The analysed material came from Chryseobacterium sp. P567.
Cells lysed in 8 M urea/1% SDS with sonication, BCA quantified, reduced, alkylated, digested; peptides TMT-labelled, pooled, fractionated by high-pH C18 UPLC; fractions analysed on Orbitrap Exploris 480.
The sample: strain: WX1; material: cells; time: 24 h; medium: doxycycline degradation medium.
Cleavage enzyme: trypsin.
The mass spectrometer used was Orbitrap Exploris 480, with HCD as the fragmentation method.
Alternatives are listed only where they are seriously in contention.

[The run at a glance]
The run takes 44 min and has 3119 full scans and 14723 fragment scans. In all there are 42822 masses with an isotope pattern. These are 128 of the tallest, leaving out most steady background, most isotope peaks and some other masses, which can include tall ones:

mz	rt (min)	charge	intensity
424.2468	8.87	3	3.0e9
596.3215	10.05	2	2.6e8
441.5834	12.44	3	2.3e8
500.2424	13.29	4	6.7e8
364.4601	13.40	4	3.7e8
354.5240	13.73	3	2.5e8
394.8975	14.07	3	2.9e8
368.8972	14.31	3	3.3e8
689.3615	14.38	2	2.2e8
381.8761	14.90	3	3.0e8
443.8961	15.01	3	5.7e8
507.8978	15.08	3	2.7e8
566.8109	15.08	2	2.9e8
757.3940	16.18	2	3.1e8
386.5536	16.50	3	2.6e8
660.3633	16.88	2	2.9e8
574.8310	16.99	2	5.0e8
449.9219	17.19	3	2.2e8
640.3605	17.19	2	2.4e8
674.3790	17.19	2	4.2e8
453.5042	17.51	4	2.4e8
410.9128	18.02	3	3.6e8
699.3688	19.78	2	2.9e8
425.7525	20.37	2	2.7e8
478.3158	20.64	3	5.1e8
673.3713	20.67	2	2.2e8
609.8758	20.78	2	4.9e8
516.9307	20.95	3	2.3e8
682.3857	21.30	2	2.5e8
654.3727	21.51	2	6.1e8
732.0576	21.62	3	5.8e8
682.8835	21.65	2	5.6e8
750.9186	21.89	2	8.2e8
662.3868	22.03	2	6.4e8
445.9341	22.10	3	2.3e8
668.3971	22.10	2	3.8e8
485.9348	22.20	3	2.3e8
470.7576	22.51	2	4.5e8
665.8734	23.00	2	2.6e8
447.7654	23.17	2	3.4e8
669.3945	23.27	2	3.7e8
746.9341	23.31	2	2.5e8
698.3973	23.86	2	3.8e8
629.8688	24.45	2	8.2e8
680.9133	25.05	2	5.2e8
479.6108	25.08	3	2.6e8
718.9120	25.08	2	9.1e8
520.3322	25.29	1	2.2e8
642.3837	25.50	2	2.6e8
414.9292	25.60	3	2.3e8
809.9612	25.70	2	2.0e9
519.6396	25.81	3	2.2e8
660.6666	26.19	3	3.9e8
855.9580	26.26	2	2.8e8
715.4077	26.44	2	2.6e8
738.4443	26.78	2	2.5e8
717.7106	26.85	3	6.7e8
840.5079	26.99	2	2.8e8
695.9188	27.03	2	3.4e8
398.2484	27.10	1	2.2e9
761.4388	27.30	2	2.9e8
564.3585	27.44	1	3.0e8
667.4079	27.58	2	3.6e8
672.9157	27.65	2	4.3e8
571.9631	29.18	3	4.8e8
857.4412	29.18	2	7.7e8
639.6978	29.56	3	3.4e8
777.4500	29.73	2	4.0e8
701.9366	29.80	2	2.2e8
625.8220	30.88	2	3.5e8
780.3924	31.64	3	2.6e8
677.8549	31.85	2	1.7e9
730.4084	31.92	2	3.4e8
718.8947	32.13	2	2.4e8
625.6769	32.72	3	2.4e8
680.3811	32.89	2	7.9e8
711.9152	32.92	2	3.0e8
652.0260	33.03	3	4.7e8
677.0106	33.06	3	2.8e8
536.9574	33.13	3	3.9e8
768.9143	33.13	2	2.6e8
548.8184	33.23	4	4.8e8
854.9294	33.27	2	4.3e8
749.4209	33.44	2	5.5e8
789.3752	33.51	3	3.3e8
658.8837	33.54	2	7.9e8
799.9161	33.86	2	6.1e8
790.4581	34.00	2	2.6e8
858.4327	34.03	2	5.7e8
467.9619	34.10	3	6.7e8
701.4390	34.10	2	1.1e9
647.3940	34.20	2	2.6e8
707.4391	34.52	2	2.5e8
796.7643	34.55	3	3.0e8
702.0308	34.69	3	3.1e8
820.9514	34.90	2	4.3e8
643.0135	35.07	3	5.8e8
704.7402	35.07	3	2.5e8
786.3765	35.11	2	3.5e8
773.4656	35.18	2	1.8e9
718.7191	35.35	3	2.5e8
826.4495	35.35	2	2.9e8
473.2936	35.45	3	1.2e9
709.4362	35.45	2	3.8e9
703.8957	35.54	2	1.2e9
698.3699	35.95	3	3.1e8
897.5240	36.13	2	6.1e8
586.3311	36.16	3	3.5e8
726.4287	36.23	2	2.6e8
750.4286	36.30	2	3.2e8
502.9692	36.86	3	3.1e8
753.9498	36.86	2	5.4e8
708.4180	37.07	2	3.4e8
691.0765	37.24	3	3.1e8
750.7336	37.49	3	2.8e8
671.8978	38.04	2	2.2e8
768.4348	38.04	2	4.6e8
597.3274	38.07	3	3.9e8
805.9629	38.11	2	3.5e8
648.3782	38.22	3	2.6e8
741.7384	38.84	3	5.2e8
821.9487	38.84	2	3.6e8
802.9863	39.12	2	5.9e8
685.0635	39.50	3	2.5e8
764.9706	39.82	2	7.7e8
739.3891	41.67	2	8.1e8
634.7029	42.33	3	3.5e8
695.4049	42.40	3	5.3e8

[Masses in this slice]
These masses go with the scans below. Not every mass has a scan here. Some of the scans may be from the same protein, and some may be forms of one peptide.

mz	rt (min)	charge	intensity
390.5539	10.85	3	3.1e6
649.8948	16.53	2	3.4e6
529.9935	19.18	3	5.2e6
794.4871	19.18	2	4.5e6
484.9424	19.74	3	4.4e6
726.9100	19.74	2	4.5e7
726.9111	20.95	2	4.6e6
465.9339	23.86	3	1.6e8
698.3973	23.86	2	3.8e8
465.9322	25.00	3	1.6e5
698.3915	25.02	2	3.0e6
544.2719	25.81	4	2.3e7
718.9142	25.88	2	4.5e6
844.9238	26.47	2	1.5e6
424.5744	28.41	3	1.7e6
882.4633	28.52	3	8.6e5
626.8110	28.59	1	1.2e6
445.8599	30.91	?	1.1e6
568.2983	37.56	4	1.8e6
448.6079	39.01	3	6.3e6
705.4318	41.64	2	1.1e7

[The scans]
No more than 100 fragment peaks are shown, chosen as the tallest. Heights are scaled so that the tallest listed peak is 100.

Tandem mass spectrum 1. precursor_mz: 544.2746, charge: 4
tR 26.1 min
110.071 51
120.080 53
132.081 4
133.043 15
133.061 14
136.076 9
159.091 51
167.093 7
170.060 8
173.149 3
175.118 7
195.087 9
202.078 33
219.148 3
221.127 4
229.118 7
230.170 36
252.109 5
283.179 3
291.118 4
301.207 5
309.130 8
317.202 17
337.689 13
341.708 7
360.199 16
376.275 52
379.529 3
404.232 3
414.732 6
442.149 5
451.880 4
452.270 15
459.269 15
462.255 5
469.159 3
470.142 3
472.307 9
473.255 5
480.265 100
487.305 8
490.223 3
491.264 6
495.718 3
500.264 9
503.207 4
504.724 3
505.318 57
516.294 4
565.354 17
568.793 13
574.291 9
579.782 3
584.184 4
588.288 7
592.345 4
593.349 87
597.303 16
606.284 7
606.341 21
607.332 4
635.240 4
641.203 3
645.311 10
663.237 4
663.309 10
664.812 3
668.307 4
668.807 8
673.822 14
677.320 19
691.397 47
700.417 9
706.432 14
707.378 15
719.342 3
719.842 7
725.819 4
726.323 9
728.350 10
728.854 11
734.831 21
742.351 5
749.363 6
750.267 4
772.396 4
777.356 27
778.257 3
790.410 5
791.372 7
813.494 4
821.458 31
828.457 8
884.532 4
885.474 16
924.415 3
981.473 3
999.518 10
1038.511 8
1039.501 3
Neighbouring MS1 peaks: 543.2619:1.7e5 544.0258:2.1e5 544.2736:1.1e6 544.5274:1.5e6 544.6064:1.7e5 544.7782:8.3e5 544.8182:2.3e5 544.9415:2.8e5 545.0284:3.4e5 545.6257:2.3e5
Fragment annotation: 376.275 y1, 505.318 y2, 691.397 y3, 828.457 y4, 414.732 y4^2, 885.474 y5, 999.518 y6, 500.264 y6^2, 568.793 y7^2, 379.529 y7^3, 597.303 y8^2, 677.320 y9^2, 451.880 y9^3, 734.831 y10^2, 490.223 y10^3, 791.372 y11^2, 317.202 b1, 480.265 b2, 593.349 b3, 706.432 b4, 821.458 b5, 1038.511 b7, 588.288 b8^2, 645.311 b9^2, 673.822 b10^2, 742.351 b11^2, 487.305 y2-H2O, 337.689 y3-NH3^2, 668.307 y9-H2O^2, 668.807 y9-NH3^2, 725.819 y10-H2O^2, 726.323 y10-NH3^2, 462.255 b2-H2O, 664.812 b10-H2O^2, 452.270 a2, 565.354 a3, 167.093 int(GH-CO), 195.087 int(GH), 229.118 int(LD), 252.109 int(HN), 309.130 int(GHN), 469.159 int(C(+57.02)GHN), 470.142 int(DC(+57.02)GH), 110.071 imm(H), 133.043 imm(C(cam)), 136.076 imm(Y), 159.091 imm(W), 230.170 whole tag
Candidates: {"(+229.16)-SYILDC(+57.02)GHNGHWEK(+229.16)": "99%"}
Source protein: Alpha/beta hydrolase (EU348_01825, A0A411DHZ7, Chryseobacterium indologenes)

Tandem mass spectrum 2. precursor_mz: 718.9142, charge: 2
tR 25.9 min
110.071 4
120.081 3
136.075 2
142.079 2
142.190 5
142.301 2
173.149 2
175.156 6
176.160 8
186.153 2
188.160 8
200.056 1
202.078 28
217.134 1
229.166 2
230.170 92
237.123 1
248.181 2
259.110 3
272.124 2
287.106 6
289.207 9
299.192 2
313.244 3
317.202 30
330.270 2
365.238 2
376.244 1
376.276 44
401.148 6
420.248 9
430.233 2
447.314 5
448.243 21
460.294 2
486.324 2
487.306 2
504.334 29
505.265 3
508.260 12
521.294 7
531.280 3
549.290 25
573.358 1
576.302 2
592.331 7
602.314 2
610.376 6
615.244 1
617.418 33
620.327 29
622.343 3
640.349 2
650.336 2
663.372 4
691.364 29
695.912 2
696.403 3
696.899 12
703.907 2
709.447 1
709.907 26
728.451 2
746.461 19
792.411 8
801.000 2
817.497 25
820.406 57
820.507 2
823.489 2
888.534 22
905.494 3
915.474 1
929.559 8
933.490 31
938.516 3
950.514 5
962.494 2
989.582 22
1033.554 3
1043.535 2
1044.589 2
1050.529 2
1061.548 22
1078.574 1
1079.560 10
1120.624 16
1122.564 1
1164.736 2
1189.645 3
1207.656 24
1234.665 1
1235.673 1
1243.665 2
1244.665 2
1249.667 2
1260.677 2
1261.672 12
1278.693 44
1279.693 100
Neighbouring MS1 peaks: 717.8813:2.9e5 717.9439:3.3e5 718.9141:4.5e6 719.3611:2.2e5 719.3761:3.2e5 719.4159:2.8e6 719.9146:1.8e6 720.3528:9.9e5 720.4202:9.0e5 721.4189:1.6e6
Fragment annotation: 376.276 y1, 504.334 y2, 617.418 y3, 746.461 y4, 817.497 y5, 888.534 y6, 989.582 y7, 1120.624 y8, 317.202 b1, 448.243 b2, 549.290 b3, 620.327 b4, 691.364 b5, 820.406 b6, 933.490 b7, 1061.548 b8, 486.324 y2-H2O, 487.306 y2-NH3, 728.451 y4-H2O, 430.233 b2-H2O, 531.280 b3-H2O, 602.314 b4-H2O, 915.474 b7-H2O, 1043.535 b8-H2O, 289.207 a1, 420.248 a2, 521.294 a3, 592.331 a4, 663.372 a5, 792.411 a6, 905.494 a7, 1033.554 a8, 709.907 prec-H2O^2, 272.124 int(AAE), 230.170 whole tag
Candidates: {"(+229.16)-SMTAAELQK(+229.16)": "99%"}
Source protein: Large ribosomal subunit protein uL13 (rplM, A0A1N7QVY3, Chryseobacterium gambrini)

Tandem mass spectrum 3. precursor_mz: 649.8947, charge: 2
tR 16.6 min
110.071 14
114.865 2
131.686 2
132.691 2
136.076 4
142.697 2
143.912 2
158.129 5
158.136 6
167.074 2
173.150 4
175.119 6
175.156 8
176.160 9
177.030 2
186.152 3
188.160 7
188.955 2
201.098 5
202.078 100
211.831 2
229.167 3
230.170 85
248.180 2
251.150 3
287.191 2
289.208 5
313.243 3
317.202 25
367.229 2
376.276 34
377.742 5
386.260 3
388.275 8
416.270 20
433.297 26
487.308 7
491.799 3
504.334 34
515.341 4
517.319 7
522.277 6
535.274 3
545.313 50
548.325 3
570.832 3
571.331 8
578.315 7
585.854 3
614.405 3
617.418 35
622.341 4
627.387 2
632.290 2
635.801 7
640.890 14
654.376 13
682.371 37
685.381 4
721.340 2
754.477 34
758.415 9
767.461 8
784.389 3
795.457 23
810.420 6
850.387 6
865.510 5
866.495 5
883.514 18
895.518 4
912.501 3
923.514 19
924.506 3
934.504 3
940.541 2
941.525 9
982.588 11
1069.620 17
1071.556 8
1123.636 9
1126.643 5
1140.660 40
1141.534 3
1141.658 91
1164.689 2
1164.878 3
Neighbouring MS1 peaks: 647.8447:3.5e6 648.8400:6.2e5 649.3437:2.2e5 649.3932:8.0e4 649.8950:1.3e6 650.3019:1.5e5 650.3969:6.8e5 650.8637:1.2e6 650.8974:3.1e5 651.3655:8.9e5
Fragment annotation: 376.276 y1, 504.334 y2, 617.418 y3, 754.477 y4, 377.742 y4^2, 883.514 y5, 982.588 y6, 491.799 y6^2, 317.202 b1, 416.270 b2, 545.313 b3, 682.371 b4, 795.457 b5, 923.514 b6, 487.308 y2-NH3, 865.510 y5-H2O, 866.495 y5-NH3, 289.208 a1, 388.275 a2, 517.319 a3, 654.376 a4, 767.461 a5, 895.518 a6, 640.890 prec-H2O^2, 251.150 int(HL), 110.071 imm(H), 230.170 whole tag
Candidates: {"(+229.16)-SVEHLQK(+229.16)": "99%"}
Source protein: Glycosyltransferase (EU348_17405, A0A411DR49, Chryseobacterium indologenes)

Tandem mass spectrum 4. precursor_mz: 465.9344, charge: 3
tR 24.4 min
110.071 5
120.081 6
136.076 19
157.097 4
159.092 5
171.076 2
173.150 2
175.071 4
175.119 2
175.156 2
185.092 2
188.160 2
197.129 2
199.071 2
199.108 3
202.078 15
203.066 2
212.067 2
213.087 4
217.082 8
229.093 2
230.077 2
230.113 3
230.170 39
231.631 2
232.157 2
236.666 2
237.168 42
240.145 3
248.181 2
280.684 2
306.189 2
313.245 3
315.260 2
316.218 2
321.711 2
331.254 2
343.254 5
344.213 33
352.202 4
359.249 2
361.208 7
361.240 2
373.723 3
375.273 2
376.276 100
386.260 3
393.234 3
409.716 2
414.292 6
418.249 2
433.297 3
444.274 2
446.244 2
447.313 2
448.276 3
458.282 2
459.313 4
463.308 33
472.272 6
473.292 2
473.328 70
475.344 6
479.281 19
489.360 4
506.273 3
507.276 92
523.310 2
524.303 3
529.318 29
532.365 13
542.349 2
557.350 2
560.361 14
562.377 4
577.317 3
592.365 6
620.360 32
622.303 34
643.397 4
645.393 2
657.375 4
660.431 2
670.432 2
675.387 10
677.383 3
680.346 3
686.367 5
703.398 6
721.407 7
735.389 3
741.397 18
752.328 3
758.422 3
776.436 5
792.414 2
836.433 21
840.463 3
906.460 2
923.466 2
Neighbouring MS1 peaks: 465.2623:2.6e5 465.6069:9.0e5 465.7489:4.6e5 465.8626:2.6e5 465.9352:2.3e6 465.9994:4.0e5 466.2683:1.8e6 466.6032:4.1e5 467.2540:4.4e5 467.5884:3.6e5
Fragment annotation: 376.276 y1, 473.328 y2, 237.168 y2^2, 560.361 y3, 280.684 y3^2, 675.387 y4, 776.436 y5, 344.213 b1, 507.276 b2, 620.360 b3, 721.407 b4, 836.433 b5, 923.466 b6, 359.249 y1-NH3, 542.349 y3-H2O, 657.375 y4-H2O, 758.422 y5-H2O, 703.398 b4-H2O, 316.218 a1, 479.281 a2, 592.365 a3, 157.097 int(SP-CO), 175.071 int(DS-CO), 185.092 int(SP), 199.071 int(TD-H2O), 203.066 int(DS), 217.082 int(TD), 136.076 imm(Y), 230.170 whole tag
Candidates: {"(+229.16)-NYLTDSPK(+229.16)": "99%"}
Source protein: Bulb-type lectin domain-containing protein (EU348_09975, A0A411DMD8, Chryseobacterium indologenes)

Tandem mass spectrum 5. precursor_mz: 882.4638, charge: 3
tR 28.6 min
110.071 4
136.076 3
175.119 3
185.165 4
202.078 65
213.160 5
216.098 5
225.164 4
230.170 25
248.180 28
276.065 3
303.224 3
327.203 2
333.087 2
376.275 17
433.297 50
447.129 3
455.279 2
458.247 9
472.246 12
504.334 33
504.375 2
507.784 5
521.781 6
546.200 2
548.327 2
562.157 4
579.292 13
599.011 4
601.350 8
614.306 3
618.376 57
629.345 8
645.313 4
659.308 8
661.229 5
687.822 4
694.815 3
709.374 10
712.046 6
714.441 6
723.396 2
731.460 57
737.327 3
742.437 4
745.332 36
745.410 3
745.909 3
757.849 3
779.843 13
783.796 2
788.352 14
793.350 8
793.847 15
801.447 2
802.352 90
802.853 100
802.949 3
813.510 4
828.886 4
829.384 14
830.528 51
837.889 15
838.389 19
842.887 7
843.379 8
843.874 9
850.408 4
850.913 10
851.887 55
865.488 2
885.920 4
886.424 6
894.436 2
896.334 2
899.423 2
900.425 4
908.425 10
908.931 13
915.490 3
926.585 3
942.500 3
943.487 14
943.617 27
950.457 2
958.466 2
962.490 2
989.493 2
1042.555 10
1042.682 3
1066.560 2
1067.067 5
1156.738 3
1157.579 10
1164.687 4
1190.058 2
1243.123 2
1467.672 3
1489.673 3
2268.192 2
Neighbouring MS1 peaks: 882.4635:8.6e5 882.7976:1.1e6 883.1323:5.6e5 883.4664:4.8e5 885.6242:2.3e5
Fragment annotation: 376.275 y1, 433.297 y2, 504.334 y3, 618.376 y4, 731.460 y5, 830.528 y6, 943.617 y7, 1042.682 y8, 1156.738 y9, 709.374 b4, 943.487 b6, 472.246 b6^2, 1042.555 b7, 521.781 b7^2, 1157.579 b8, 579.292 b8^2, 659.308 b9^2, 687.822 b10^2, 1489.673 b11, 745.332 b11^2, 802.352 b12^2, 851.887 b13^2, 908.425 b14^2, 601.350 y4-NH3, 714.441 y5-NH3, 813.510 y6-NH3, 926.585 y7-NH3, 793.350 b12-H2O^2, 793.847 b12-NH3^2, 842.887 b13-H2O^2, 843.379 b13-NH3^2, 899.423 b14-H2O^2, 303.224 a1, 915.490 a6, 185.165 int(VI-CO), 213.160 int(VI), 276.065 int(DC(+57.02)), 327.203 int(NVI), 333.087 int(DC(+57.02)G), 447.129 int(C(+57.02)GDN), 110.071 imm(H), 136.076 imm(Y), 230.170 whole tag, 802.853 b12^2 M+1, 843.874 b13-NH3^2 M+1, 908.931 b14^2 M+1
Candidates: {"(+229.16)-TNYTPHVDC(+57.02)GDNVIVLNAGK(+229.16)": "99%"}
Source protein: Large ribosomal subunit protein uL13 (rplM, A0A1N7QVY3, Chryseobacterium gambrini)

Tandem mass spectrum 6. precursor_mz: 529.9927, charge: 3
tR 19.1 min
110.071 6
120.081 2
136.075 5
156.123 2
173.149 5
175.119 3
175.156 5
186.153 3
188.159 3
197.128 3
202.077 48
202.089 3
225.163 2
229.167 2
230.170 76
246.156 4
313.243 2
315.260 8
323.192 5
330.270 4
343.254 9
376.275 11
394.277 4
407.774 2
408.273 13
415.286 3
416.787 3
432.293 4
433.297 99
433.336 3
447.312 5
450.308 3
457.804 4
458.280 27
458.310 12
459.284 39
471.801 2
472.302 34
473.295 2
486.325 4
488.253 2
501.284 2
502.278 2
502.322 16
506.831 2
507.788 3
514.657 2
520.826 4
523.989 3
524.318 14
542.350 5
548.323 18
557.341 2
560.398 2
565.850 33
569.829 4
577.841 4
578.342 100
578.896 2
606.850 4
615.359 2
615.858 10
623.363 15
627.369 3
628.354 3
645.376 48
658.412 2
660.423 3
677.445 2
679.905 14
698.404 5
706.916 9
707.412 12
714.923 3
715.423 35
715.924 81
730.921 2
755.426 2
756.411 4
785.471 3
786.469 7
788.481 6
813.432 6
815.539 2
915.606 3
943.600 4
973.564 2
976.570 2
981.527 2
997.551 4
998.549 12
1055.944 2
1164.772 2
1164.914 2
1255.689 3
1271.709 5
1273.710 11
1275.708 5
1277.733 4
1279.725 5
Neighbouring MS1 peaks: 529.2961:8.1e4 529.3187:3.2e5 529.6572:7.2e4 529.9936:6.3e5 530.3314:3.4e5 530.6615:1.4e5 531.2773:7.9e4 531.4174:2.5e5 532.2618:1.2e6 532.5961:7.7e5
Fragment annotation: 376.275 y1, 433.297 y2, 548.323 y3, 645.376 y4, 323.192 y4^2, 565.850 y6^2, 623.363 y7^2, 343.254 b1, 458.280 b2, 815.539 b3, 408.273 b3^2, 943.600 b4, 472.302 b4^2, 520.826 b5^2, 578.342 b6^2, 606.850 b7^2, 415.286 y2-H2O, 627.369 y4-H2O, 628.354 y4-NH3, 756.411 y5-NH3, 557.341 y6-NH3^2, 569.829 b6-NH3^2, 315.260 a1, 915.606 a4, 523.989 prec-H2O^3, 524.318 prec-NH3^3, 473.295 int(DK(+229.16)), 486.325 int(K(+229.16)Q), 698.404 int(DK(+229.16)QP), 230.170 whole tag
Candidates: {"(+229.16)-IDK(+229.16)QPN(+0.98)GK(+229.16)": "99%"}
Source protein: Bulb-type lectin domain-containing protein (EU348_09975, A0A411DMD8, Chryseobacterium indologenes)

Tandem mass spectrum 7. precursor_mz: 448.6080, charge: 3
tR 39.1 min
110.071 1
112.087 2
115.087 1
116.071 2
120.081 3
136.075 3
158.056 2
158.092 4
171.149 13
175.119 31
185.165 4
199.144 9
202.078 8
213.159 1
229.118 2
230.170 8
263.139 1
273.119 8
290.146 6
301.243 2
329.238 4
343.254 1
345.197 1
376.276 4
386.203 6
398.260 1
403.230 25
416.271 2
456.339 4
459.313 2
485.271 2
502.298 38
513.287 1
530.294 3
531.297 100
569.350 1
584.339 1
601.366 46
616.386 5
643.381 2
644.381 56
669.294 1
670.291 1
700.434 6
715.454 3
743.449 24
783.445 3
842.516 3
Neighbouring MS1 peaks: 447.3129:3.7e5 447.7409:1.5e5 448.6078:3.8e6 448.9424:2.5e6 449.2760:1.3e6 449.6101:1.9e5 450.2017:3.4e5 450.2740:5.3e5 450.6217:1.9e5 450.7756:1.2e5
Fragment annotation: 175.119 y1, 290.146 y2, 403.230 y3, 502.298 y4, 601.366 y5, 700.434 y6, 329.238 b1, 416.271 b2, 531.297 b3, 644.381 b4, 743.449 b5, 842.516 b6, 158.092 y1-NH3, 273.119 y2-NH3, 386.203 y3-NH3, 485.271 y4-NH3, 584.339 y5-NH3, 398.260 b2-H2O, 513.287 b3-H2O, 301.243 a1, 616.386 a4, 715.454 a5, 171.149 int(VV-CO), 185.165 int(IV-CO), 199.144 int(VV), 213.159 int(IV), 229.118 int(DI), 112.087 imm(R-NH3), 230.170 whole tag
Candidates: {"(+229.16)-VSDIVVVLDR": "99%"}
Source protein: Orotate phosphoribosyltransferase (pyrE, A0A1Z3W4F0, Chryseobacterium indologenes)

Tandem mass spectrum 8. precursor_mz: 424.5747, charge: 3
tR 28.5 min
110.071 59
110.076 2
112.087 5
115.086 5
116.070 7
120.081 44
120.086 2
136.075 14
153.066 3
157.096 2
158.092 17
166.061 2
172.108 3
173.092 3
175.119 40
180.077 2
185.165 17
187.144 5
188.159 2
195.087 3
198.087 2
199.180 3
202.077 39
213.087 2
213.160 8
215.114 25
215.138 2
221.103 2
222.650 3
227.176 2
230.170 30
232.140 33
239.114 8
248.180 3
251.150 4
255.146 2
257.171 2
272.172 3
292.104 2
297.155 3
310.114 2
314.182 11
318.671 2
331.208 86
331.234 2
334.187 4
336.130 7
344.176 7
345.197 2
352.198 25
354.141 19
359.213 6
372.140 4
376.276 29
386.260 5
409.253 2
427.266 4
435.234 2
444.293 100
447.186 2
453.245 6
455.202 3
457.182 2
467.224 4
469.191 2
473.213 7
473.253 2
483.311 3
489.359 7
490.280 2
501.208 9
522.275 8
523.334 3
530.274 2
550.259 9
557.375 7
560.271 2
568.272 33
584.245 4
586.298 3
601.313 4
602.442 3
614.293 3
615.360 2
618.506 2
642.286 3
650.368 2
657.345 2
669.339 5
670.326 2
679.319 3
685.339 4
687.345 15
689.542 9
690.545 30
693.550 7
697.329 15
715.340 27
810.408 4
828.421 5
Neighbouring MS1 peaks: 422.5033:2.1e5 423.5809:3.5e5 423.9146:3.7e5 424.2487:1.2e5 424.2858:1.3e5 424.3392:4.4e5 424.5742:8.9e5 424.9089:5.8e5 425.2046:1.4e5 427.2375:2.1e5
Fragment annotation: 175.119 y1, 232.140 y2, 331.208 y3, 444.293 y4, 222.650 y4^2, 557.375 y5, 215.138 b2, 352.198 b3, 453.245 b4, 568.272 b5, 715.340 b6, 828.421 b7, 158.092 y1-NH3, 215.114 y2-NH3, 314.182 y3-NH3, 427.266 y4-NH3, 334.187 b3-H2O, 435.234 b4-H2O, 550.259 b5-H2O, 697.329 b6-H2O, 810.408 b7-H2O, 187.144 a2, 687.345 a6, 157.096 int(VG), 185.165 int(IV-CO), 199.180 int(II-CO), 213.160 int(IV), 221.103 int(HT-H2O), 227.176 int(II), 239.114 int(HT), 251.150 int(LH), 336.130 int(HTD-H2O), 354.141 int(HTD), 467.224 int(LHTD), 501.208 int(HTDF), 110.071 imm(H), 112.087 imm(R-NH3), 120.081 imm(F)
Candidates: {"TLHTDFIIVGR": "99%"}
Source protein: Orotate phosphoribosyltransferase (pyrE, A0A1Z3W4F0, Chryseobacterium indologenes)

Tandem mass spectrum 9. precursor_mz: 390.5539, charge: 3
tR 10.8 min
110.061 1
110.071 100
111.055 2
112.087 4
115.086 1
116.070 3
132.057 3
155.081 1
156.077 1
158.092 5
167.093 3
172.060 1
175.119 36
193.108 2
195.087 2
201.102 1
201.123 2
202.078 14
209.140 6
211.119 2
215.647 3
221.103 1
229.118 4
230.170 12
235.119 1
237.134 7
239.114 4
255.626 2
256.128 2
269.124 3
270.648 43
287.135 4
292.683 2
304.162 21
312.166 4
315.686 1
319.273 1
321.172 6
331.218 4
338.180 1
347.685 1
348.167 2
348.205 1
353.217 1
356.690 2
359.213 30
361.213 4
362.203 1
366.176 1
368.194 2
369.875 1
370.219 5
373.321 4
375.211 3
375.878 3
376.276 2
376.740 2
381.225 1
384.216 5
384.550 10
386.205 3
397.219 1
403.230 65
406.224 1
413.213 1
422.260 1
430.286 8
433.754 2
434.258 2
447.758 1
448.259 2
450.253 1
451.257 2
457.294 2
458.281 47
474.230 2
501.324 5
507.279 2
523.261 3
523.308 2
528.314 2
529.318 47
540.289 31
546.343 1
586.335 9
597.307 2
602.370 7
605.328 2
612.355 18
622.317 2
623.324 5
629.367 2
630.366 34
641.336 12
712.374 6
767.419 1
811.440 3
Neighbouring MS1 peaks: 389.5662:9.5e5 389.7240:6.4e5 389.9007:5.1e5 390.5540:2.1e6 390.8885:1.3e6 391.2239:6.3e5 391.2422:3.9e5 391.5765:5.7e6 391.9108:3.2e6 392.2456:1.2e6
Fragment annotation: 175.119 y1, 304.162 y2, 403.230 y3, 540.289 y4, 270.648 y4^2, 641.336 y5, 321.172 y5^2, 712.374 y6, 356.690 y6^2, 811.440 y7, 406.224 y7^2, 359.213 b1, 458.281 b2, 529.318 b3, 630.366 b4, 767.419 b5, 384.216 b5^2, 433.754 b6^2, 158.092 y1-NH3, 287.135 y2-NH3, 386.205 y3-NH3, 523.261 y4-NH3, 623.324 y5-H2O, 312.166 y5-H2O^2, 347.685 y6-H2O^2, 397.219 y7-H2O^2, 612.355 b4-H2O, 375.211 b5-H2O^2, 331.218 a1, 430.286 a2, 501.324 a3, 602.370 a4, 384.550 prec-H2O^3, 201.123 int(VE-CO), 209.140 int(HV-CO), 211.119 int(TH-CO), 221.103 int(TH-H2O), 229.118 int(VE), 237.134 int(HV), 239.114 int(TH), 338.180 int(THV), 348.167 int(HVE-H2O), 366.176 int(HVE), 110.071 imm(H), 112.087 imm(R-NH3), 230.170 whole tag, 434.258 b6^2 M+1
Candidates: {"(+229.16)-EVATHVER": "99%"}
Source protein: Sensor protein KdpD (EG352_20640, A0AAD0YYN9, Chryseobacterium indologenes)

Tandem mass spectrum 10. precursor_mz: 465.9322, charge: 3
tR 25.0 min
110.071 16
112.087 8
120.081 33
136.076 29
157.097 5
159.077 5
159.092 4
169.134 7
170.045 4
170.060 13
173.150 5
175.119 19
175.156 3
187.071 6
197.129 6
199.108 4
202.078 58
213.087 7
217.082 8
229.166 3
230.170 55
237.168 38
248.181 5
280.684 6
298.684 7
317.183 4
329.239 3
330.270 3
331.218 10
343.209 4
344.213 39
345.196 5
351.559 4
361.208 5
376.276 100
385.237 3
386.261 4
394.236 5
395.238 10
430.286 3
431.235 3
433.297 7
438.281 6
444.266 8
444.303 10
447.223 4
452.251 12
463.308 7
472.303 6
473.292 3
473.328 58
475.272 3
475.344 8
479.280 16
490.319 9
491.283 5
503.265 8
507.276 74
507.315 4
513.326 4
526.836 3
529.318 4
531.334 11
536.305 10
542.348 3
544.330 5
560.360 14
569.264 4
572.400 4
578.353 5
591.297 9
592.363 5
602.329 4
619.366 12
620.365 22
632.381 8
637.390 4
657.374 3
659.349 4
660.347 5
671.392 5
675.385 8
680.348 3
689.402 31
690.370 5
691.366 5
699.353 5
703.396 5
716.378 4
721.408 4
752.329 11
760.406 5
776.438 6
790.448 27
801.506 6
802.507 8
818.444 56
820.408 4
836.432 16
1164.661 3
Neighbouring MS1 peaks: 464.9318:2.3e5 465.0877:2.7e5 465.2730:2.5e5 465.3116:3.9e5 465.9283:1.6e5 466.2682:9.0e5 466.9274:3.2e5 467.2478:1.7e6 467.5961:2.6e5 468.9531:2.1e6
Same precursor as scan 4. The peaks in common include scan 4's b5, y1, y2, y2^2, y3, y3^2, y4 and y5.
Fragment annotation: 376.276 y1, 473.328 y2, 237.168 y2^2, 560.360 y3, 280.684 y3^2, 675.385 y4, 776.438 y5, 344.213 b1, 507.276 b2, 620.365 b3, 721.408 b4, 836.432 b5, 542.348 y3-H2O, 657.374 y4-H2O, 703.396 b4-H2O, 479.280 a2, 592.363 a3, 136.076 imm(Y), 230.170 whole tag
Candidates: {"(+229.16)-NYLTDSPK(+229.16)": "99%"}
Source protein: Bulb-type lectin domain-containing protein (EU348_09975, A0A411DMD8, Chryseobacterium indologenes)

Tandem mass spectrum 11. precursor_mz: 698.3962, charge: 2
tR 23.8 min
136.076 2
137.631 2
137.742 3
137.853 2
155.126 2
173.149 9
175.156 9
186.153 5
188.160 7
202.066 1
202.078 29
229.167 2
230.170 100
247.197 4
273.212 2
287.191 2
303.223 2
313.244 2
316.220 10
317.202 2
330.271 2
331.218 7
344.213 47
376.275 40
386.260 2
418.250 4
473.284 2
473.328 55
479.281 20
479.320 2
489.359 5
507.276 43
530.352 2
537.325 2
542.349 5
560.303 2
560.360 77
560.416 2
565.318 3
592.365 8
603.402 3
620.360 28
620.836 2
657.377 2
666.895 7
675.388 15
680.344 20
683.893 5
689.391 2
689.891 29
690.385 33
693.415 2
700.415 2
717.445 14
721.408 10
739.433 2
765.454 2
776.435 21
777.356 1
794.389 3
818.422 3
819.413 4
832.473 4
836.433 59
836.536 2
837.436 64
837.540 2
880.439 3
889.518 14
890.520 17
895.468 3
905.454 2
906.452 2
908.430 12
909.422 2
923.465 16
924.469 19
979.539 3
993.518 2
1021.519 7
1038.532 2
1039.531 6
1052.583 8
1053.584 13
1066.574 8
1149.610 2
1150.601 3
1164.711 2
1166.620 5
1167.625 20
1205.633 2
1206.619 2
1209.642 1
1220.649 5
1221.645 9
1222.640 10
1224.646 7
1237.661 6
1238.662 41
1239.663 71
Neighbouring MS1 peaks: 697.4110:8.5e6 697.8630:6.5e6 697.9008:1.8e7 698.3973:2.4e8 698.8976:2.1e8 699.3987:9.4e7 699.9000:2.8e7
Same neutral mass as scan 10, at another charge. Recurring here: scan 10's b3, b4, b5, y1, y2, y3, y4 and y5.
Fragment annotation: 376.275 y1, 473.328 y2, 560.360 y3, 675.388 y4, 776.435 y5, 889.518 y6, 1052.583 y7, 344.213 b1, 507.276 b2, 620.360 b3, 721.408 b4, 836.433 b5, 923.465 b6, 542.349 y3-H2O, 657.377 y4-H2O, 818.422 b5-H2O, 819.413 b5-NH3, 905.454 b6-H2O, 316.220 a1, 479.281 a2, 592.365 a3, 693.415 a4, 895.468 a6, 689.391 prec-H2O^2, 136.076 imm(Y), 230.170 whole tag
Candidates: {"(+229.16)-NYLTDSPK(+229.16)": "99%"}
Source protein: Bulb-type lectin domain-containing protein (EU348_09975, A0A411DMD8, Chryseobacterium indologenes)

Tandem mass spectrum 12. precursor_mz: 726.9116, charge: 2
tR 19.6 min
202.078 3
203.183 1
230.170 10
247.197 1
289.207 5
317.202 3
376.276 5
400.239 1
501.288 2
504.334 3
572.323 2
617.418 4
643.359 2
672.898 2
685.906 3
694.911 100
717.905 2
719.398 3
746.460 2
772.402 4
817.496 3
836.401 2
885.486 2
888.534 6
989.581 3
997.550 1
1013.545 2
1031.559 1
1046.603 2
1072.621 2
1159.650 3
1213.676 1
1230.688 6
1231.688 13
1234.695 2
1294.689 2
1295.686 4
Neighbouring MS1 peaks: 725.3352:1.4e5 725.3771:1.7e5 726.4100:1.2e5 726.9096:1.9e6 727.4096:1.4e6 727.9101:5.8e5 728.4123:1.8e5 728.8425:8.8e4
Relative to scan 2, this peptide measures about 15.99 Da heavier. Recurring here: that scan's b1, y1, y2, y3, y4, y5, y6 and y7. Moved by the same mass: scan 2's b6 to 836.401.
Fragment annotation: 376.276 y1, 504.334 y2, 617.418 y3, 746.460 y4, 817.496 y5, 888.534 y6, 989.581 y7, 317.202 b1, 836.401 b6, 1072.621 y8-CH4SO, 400.239 b2-CH4SO, 501.288 b3-CH4SO, 572.323 b4-CH4SO, 643.359 b5-CH4SO, 772.402 b6-CH4SO, 885.486 b7-CH4SO, 1013.545 b8-CH4SO, 289.207 a1, 694.911 prec-CH4SO^2, 717.905 prec-H2O^2, 230.170 whole tag
Candidates: {"(+229.16)-SM(+15.99)TAAELQK(+229.16)": "99%"}
Source protein: Large ribosomal subunit protein uL13 (rplM, A0A1N7QVY3, Chryseobacterium gambrini)

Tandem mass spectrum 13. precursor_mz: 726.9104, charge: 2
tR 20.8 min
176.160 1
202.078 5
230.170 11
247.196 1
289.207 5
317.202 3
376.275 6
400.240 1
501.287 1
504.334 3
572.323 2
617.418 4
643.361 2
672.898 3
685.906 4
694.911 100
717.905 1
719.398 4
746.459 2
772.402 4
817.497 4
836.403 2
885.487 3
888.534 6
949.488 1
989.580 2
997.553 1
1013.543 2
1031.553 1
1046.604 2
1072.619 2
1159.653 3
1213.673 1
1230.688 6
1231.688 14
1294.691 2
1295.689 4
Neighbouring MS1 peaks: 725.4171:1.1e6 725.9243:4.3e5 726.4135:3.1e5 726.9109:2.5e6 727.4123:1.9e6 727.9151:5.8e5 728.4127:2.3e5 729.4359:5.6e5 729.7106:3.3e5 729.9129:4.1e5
The same precursor as scan 12. The peaks in common include that scan's b6, y1, y2, y3, y4, y5, y6 and y7.
Fragment annotation: 376.275 y1, 504.334 y2, 617.418 y3, 746.459 y4, 817.497 y5, 888.534 y6, 989.580 y7, 317.202 b1, 836.403 b6, 949.488 b7, 1072.619 y8-CH4SO, 400.240 b2-CH4SO, 501.287 b3-CH4SO, 572.323 b4-CH4SO, 643.361 b5-CH4SO, 772.402 b6-CH4SO, 885.487 b7-CH4SO, 1013.543 b8-CH4SO, 289.207 a1, 694.911 prec-CH4SO^2, 717.905 prec-H2O^2, 230.170 whole tag
Candidates: {"(+229.16)-SM(+15.99)TAAELQK(+229.16)": "99%"}
Source protein: Large ribosomal subunit protein uL13 (rplM, A0A1N7QVY3, Chryseobacterium gambrini)

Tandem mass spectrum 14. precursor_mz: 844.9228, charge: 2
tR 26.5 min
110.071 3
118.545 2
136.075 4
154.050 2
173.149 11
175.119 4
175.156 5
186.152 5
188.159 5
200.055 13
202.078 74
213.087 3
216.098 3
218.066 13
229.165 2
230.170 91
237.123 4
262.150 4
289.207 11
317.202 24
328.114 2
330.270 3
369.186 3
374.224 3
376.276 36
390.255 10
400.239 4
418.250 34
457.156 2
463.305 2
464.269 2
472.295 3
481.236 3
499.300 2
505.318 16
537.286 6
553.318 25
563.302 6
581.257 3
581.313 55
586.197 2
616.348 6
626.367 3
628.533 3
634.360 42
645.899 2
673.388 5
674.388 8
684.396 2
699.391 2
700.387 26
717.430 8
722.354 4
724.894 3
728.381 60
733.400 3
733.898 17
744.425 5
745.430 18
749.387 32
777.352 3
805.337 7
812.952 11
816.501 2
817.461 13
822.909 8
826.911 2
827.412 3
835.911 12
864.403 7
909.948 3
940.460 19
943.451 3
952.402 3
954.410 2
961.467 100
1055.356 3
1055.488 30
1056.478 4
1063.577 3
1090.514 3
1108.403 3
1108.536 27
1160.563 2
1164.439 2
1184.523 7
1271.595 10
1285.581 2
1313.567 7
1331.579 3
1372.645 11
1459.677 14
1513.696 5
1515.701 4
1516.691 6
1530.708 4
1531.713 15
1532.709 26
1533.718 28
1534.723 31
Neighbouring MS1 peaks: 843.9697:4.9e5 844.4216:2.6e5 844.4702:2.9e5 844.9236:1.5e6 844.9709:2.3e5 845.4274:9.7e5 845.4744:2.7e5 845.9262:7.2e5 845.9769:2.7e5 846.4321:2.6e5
Fragment annotation: 376.276 y1, 505.318 y2, 634.360 y3, 749.387 y4, 961.467 y6, 481.236 y6^2, 1108.536 y7, 1271.595 y8, 1372.645 y9, 317.202 b1, 418.250 b2, 581.313 b3, 728.381 b4, 940.460 b6, 1055.488 b7, 1184.523 b8, 1313.567 b9, 616.348 y3-H2O, 943.451 y6-H2O, 400.239 b2-H2O, 563.302 b3-H2O, 289.207 a1, 390.255 a2, 553.318 a3, 700.387 a4, 1285.581 a9, 835.911 prec-H2O^2, 213.087 int(PD), 328.114 int(PDD), 457.156 int(PDDE), 586.197 int(PDDEE), 136.075 imm(Y), 230.170 whole tag
Candidates: {"(+229.16)-STYFPDDEEK(+229.16)": "99%"}
Source protein: Alpha/beta hydrolase (EU348_01825, A0A411DHZ7, Chryseobacterium indologenes)

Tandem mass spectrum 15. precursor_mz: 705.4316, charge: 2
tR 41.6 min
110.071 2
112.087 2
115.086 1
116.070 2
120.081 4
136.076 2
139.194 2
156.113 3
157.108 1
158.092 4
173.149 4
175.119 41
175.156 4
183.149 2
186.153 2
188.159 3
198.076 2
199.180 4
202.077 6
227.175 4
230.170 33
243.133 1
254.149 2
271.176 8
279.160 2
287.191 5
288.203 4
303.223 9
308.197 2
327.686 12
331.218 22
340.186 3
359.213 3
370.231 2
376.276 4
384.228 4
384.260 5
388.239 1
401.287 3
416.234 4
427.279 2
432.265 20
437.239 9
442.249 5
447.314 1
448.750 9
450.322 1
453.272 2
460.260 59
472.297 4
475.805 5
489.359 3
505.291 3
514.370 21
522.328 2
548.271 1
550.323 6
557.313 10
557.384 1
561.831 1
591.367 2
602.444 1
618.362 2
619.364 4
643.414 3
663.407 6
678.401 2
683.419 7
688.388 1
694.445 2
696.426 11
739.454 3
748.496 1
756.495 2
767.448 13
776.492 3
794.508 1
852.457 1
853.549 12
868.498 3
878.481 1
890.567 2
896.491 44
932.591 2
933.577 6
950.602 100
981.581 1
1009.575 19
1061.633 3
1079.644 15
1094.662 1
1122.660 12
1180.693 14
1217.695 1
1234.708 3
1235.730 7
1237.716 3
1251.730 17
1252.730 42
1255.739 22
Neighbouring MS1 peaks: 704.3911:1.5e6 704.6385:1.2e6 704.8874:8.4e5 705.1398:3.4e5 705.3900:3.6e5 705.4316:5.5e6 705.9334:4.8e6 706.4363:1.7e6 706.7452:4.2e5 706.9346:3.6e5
Fragment annotation: 175.119 y1, 288.203 y2, 401.287 y3, 514.370 y4, 643.414 y5, 756.495 y6, 853.549 y7, 427.279 y7^2, 950.602 y8, 475.805 y8^2, 1079.644 y9, 331.218 b1, 460.260 b2, 557.313 b3, 767.448 b5, 896.491 b6, 1009.575 b7, 1122.660 b8, 157.108 y1-H2O, 158.092 y1-NH3, 271.176 y2-NH3, 384.260 y3-NH3, 932.591 y8-H2O, 933.577 y8-NH3, 1061.633 y9-H2O, 442.249 b2-H2O, 878.481 b6-H2O, 303.223 a1, 432.265 a2, 739.454 a5, 868.498 a6, 981.581 a7, 1094.662 a8, 696.426 prec-H2O^2, 199.180 int(IL-CO), 227.175 int(IL), 243.133 int(IE), 308.197 int(PPI), 340.186 int(PIE), 437.239 int(EPPI), 453.272 int(PIEI), 550.323 int(PPIEI), 663.407 int(PPIEIL), 112.087 imm(R-NH3), 230.170 whole tag
Candidates: {"(+229.16)-TEPPIEILLR": "99%"}
Source protein: Helix-turn-helix domain-containing protein (EG352_07570, A0AAD1DUR3, Chryseobacterium indologenes)

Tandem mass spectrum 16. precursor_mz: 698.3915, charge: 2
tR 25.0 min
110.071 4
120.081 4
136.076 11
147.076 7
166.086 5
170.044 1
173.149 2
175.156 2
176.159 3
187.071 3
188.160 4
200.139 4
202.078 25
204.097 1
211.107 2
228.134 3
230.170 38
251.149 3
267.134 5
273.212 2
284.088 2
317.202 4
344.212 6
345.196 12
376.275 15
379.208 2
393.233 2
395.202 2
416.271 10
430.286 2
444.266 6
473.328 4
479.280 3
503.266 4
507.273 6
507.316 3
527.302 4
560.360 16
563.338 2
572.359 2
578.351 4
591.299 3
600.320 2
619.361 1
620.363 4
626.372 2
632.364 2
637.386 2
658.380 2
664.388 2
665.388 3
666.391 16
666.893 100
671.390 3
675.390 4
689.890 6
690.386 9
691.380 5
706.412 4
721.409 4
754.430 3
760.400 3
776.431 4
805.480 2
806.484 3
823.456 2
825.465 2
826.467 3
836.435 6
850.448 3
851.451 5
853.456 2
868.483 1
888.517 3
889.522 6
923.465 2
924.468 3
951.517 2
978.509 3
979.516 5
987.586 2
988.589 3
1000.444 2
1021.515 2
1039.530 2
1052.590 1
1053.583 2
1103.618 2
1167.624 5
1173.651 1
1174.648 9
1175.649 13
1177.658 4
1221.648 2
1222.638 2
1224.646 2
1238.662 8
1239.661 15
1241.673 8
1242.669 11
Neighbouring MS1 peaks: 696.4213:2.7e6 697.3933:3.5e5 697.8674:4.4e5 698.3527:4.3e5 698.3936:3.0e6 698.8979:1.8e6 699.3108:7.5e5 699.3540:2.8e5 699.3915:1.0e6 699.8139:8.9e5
The same neutral mass as scan 10, at another charge and at about the same time. Recurring here: that scan's b3, b4, b5, y1, y2, y3, y4 and y5.
Fragment annotation: 376.275 y1, 473.328 y2, 560.360 y3, 675.390 y4, 776.431 y5, 889.522 y6, 1052.590 y7, 344.212 b1, 507.273 b2, 620.363 b3, 721.409 b4, 836.435 b5, 923.465 b6, 479.280 a2, 689.890 prec-NH3^2, 136.076 imm(Y), 230.170 whole tag, 690.386 prec-NH3^2 M+1
Candidates: {"(+229.16)-NYLTDSPK(+229.16)": "90%"}
Source protein: Bulb-type lectin domain-containing protein (EU348_09975, A0A411DMD8, Chryseobacterium indologenes)

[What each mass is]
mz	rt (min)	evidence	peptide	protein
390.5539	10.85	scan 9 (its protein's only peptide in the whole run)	(+229.16)-EVATHVER	Sensor protein KdpD (A0AAD0YYN9) (rests on one peptide)
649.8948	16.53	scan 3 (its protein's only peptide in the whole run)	(+229.16)-SVEHLQK(+229.16)	Glycosyltransferase (A0A411DR49) (rests on one peptide)
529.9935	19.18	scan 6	(+229.16)-IDK(+229.16)QPN(+0.98)GK(+229.16)	Bulb-type lectin domain-containing protein (A0A411DMD8)
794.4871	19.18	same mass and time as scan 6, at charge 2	(+229.16)-IDK(+229.16)QPN(+0.98)GK(+229.16)	Bulb-type lectin domain-containing protein (A0A411DMD8)
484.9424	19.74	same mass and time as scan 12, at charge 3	(+229.16)-SM(+15.99)TAAELQK(+229.16)	rplM
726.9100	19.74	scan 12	(+229.16)-SM(+15.99)TAAELQK(+229.16)	rplM
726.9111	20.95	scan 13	(+229.16)-SM(+15.99)TAAELQK(+229.16)	rplM
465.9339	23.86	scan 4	(+229.16)-NYLTDSPK(+229.16)	Bulb-type lectin domain-containing protein (A0A411DMD8)
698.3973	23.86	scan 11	(+229.16)-NYLTDSPK(+229.16)	Bulb-type lectin domain-containing protein (A0A411DMD8)
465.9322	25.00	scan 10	(+229.16)-NYLTDSPK(+229.16)	Bulb-type lectin domain-containing protein (A0A411DMD8)
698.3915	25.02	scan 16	(+229.16)-NYLTDSPK(+229.16)	Bulb-type lectin domain-containing protein (A0A411DMD8)
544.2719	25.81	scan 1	(+229.16)-SYILDC(+57.02)GHNGHWEK(+229.16)	Alpha/beta hydrolase (A0A411DHZ7)
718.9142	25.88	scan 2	(+229.16)-SMTAAELQK(+229.16)	rplM
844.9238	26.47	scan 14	(+229.16)-STYFPDDEEK(+229.16)	Alpha/beta hydrolase (A0A411DHZ7)
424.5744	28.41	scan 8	TLHTDFIIVGR	pyrE
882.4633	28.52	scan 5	(+229.16)-TNYTPHVDC(+57.02)GDNVIVLNAGK(+229.16)	rplM
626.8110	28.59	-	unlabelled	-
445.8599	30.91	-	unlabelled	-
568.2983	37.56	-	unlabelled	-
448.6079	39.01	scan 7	(+229.16)-VSDIVVVLDR	pyrE
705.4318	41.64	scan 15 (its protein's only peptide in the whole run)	(+229.16)-TEPPIEILLR	Helix-turn-helix domain-containing protein (A0AAD1DUR3) (rests on one peptide)

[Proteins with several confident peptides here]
- Scans 1 and 14: 2 peptides of Alpha/beta hydrolase (EU348_01825, A0A411DHZ7, Chryseobacterium indologenes). These scans cover residues 110-119 and 225-238 of its 260 residues.
- Scans 2, 5, 12 and 13: 2 peptides of Large ribosomal subunit protein uL13 (rplM, A0A1N7QVY3, Chryseobacterium gambrini). These scans cover residues 47-66 and 91-99 of its 151 residues.
- Scans 4, 6, 10, 11 and 16: 2 peptides of Bulb-type lectin domain-containing protein (EU348_09975, A0A411DMD8, Chryseobacterium indologenes). These scans cover residues 55-62 and 112-119 of its 145 residues.
- Scans 7 and 8: 2 peptides of Orotate phosphoribosyltransferase (pyrE, A0A1Z3W4F0, Chryseobacterium indologenes). These scans cover residues 140-149 and 415-425 of its 459 residues.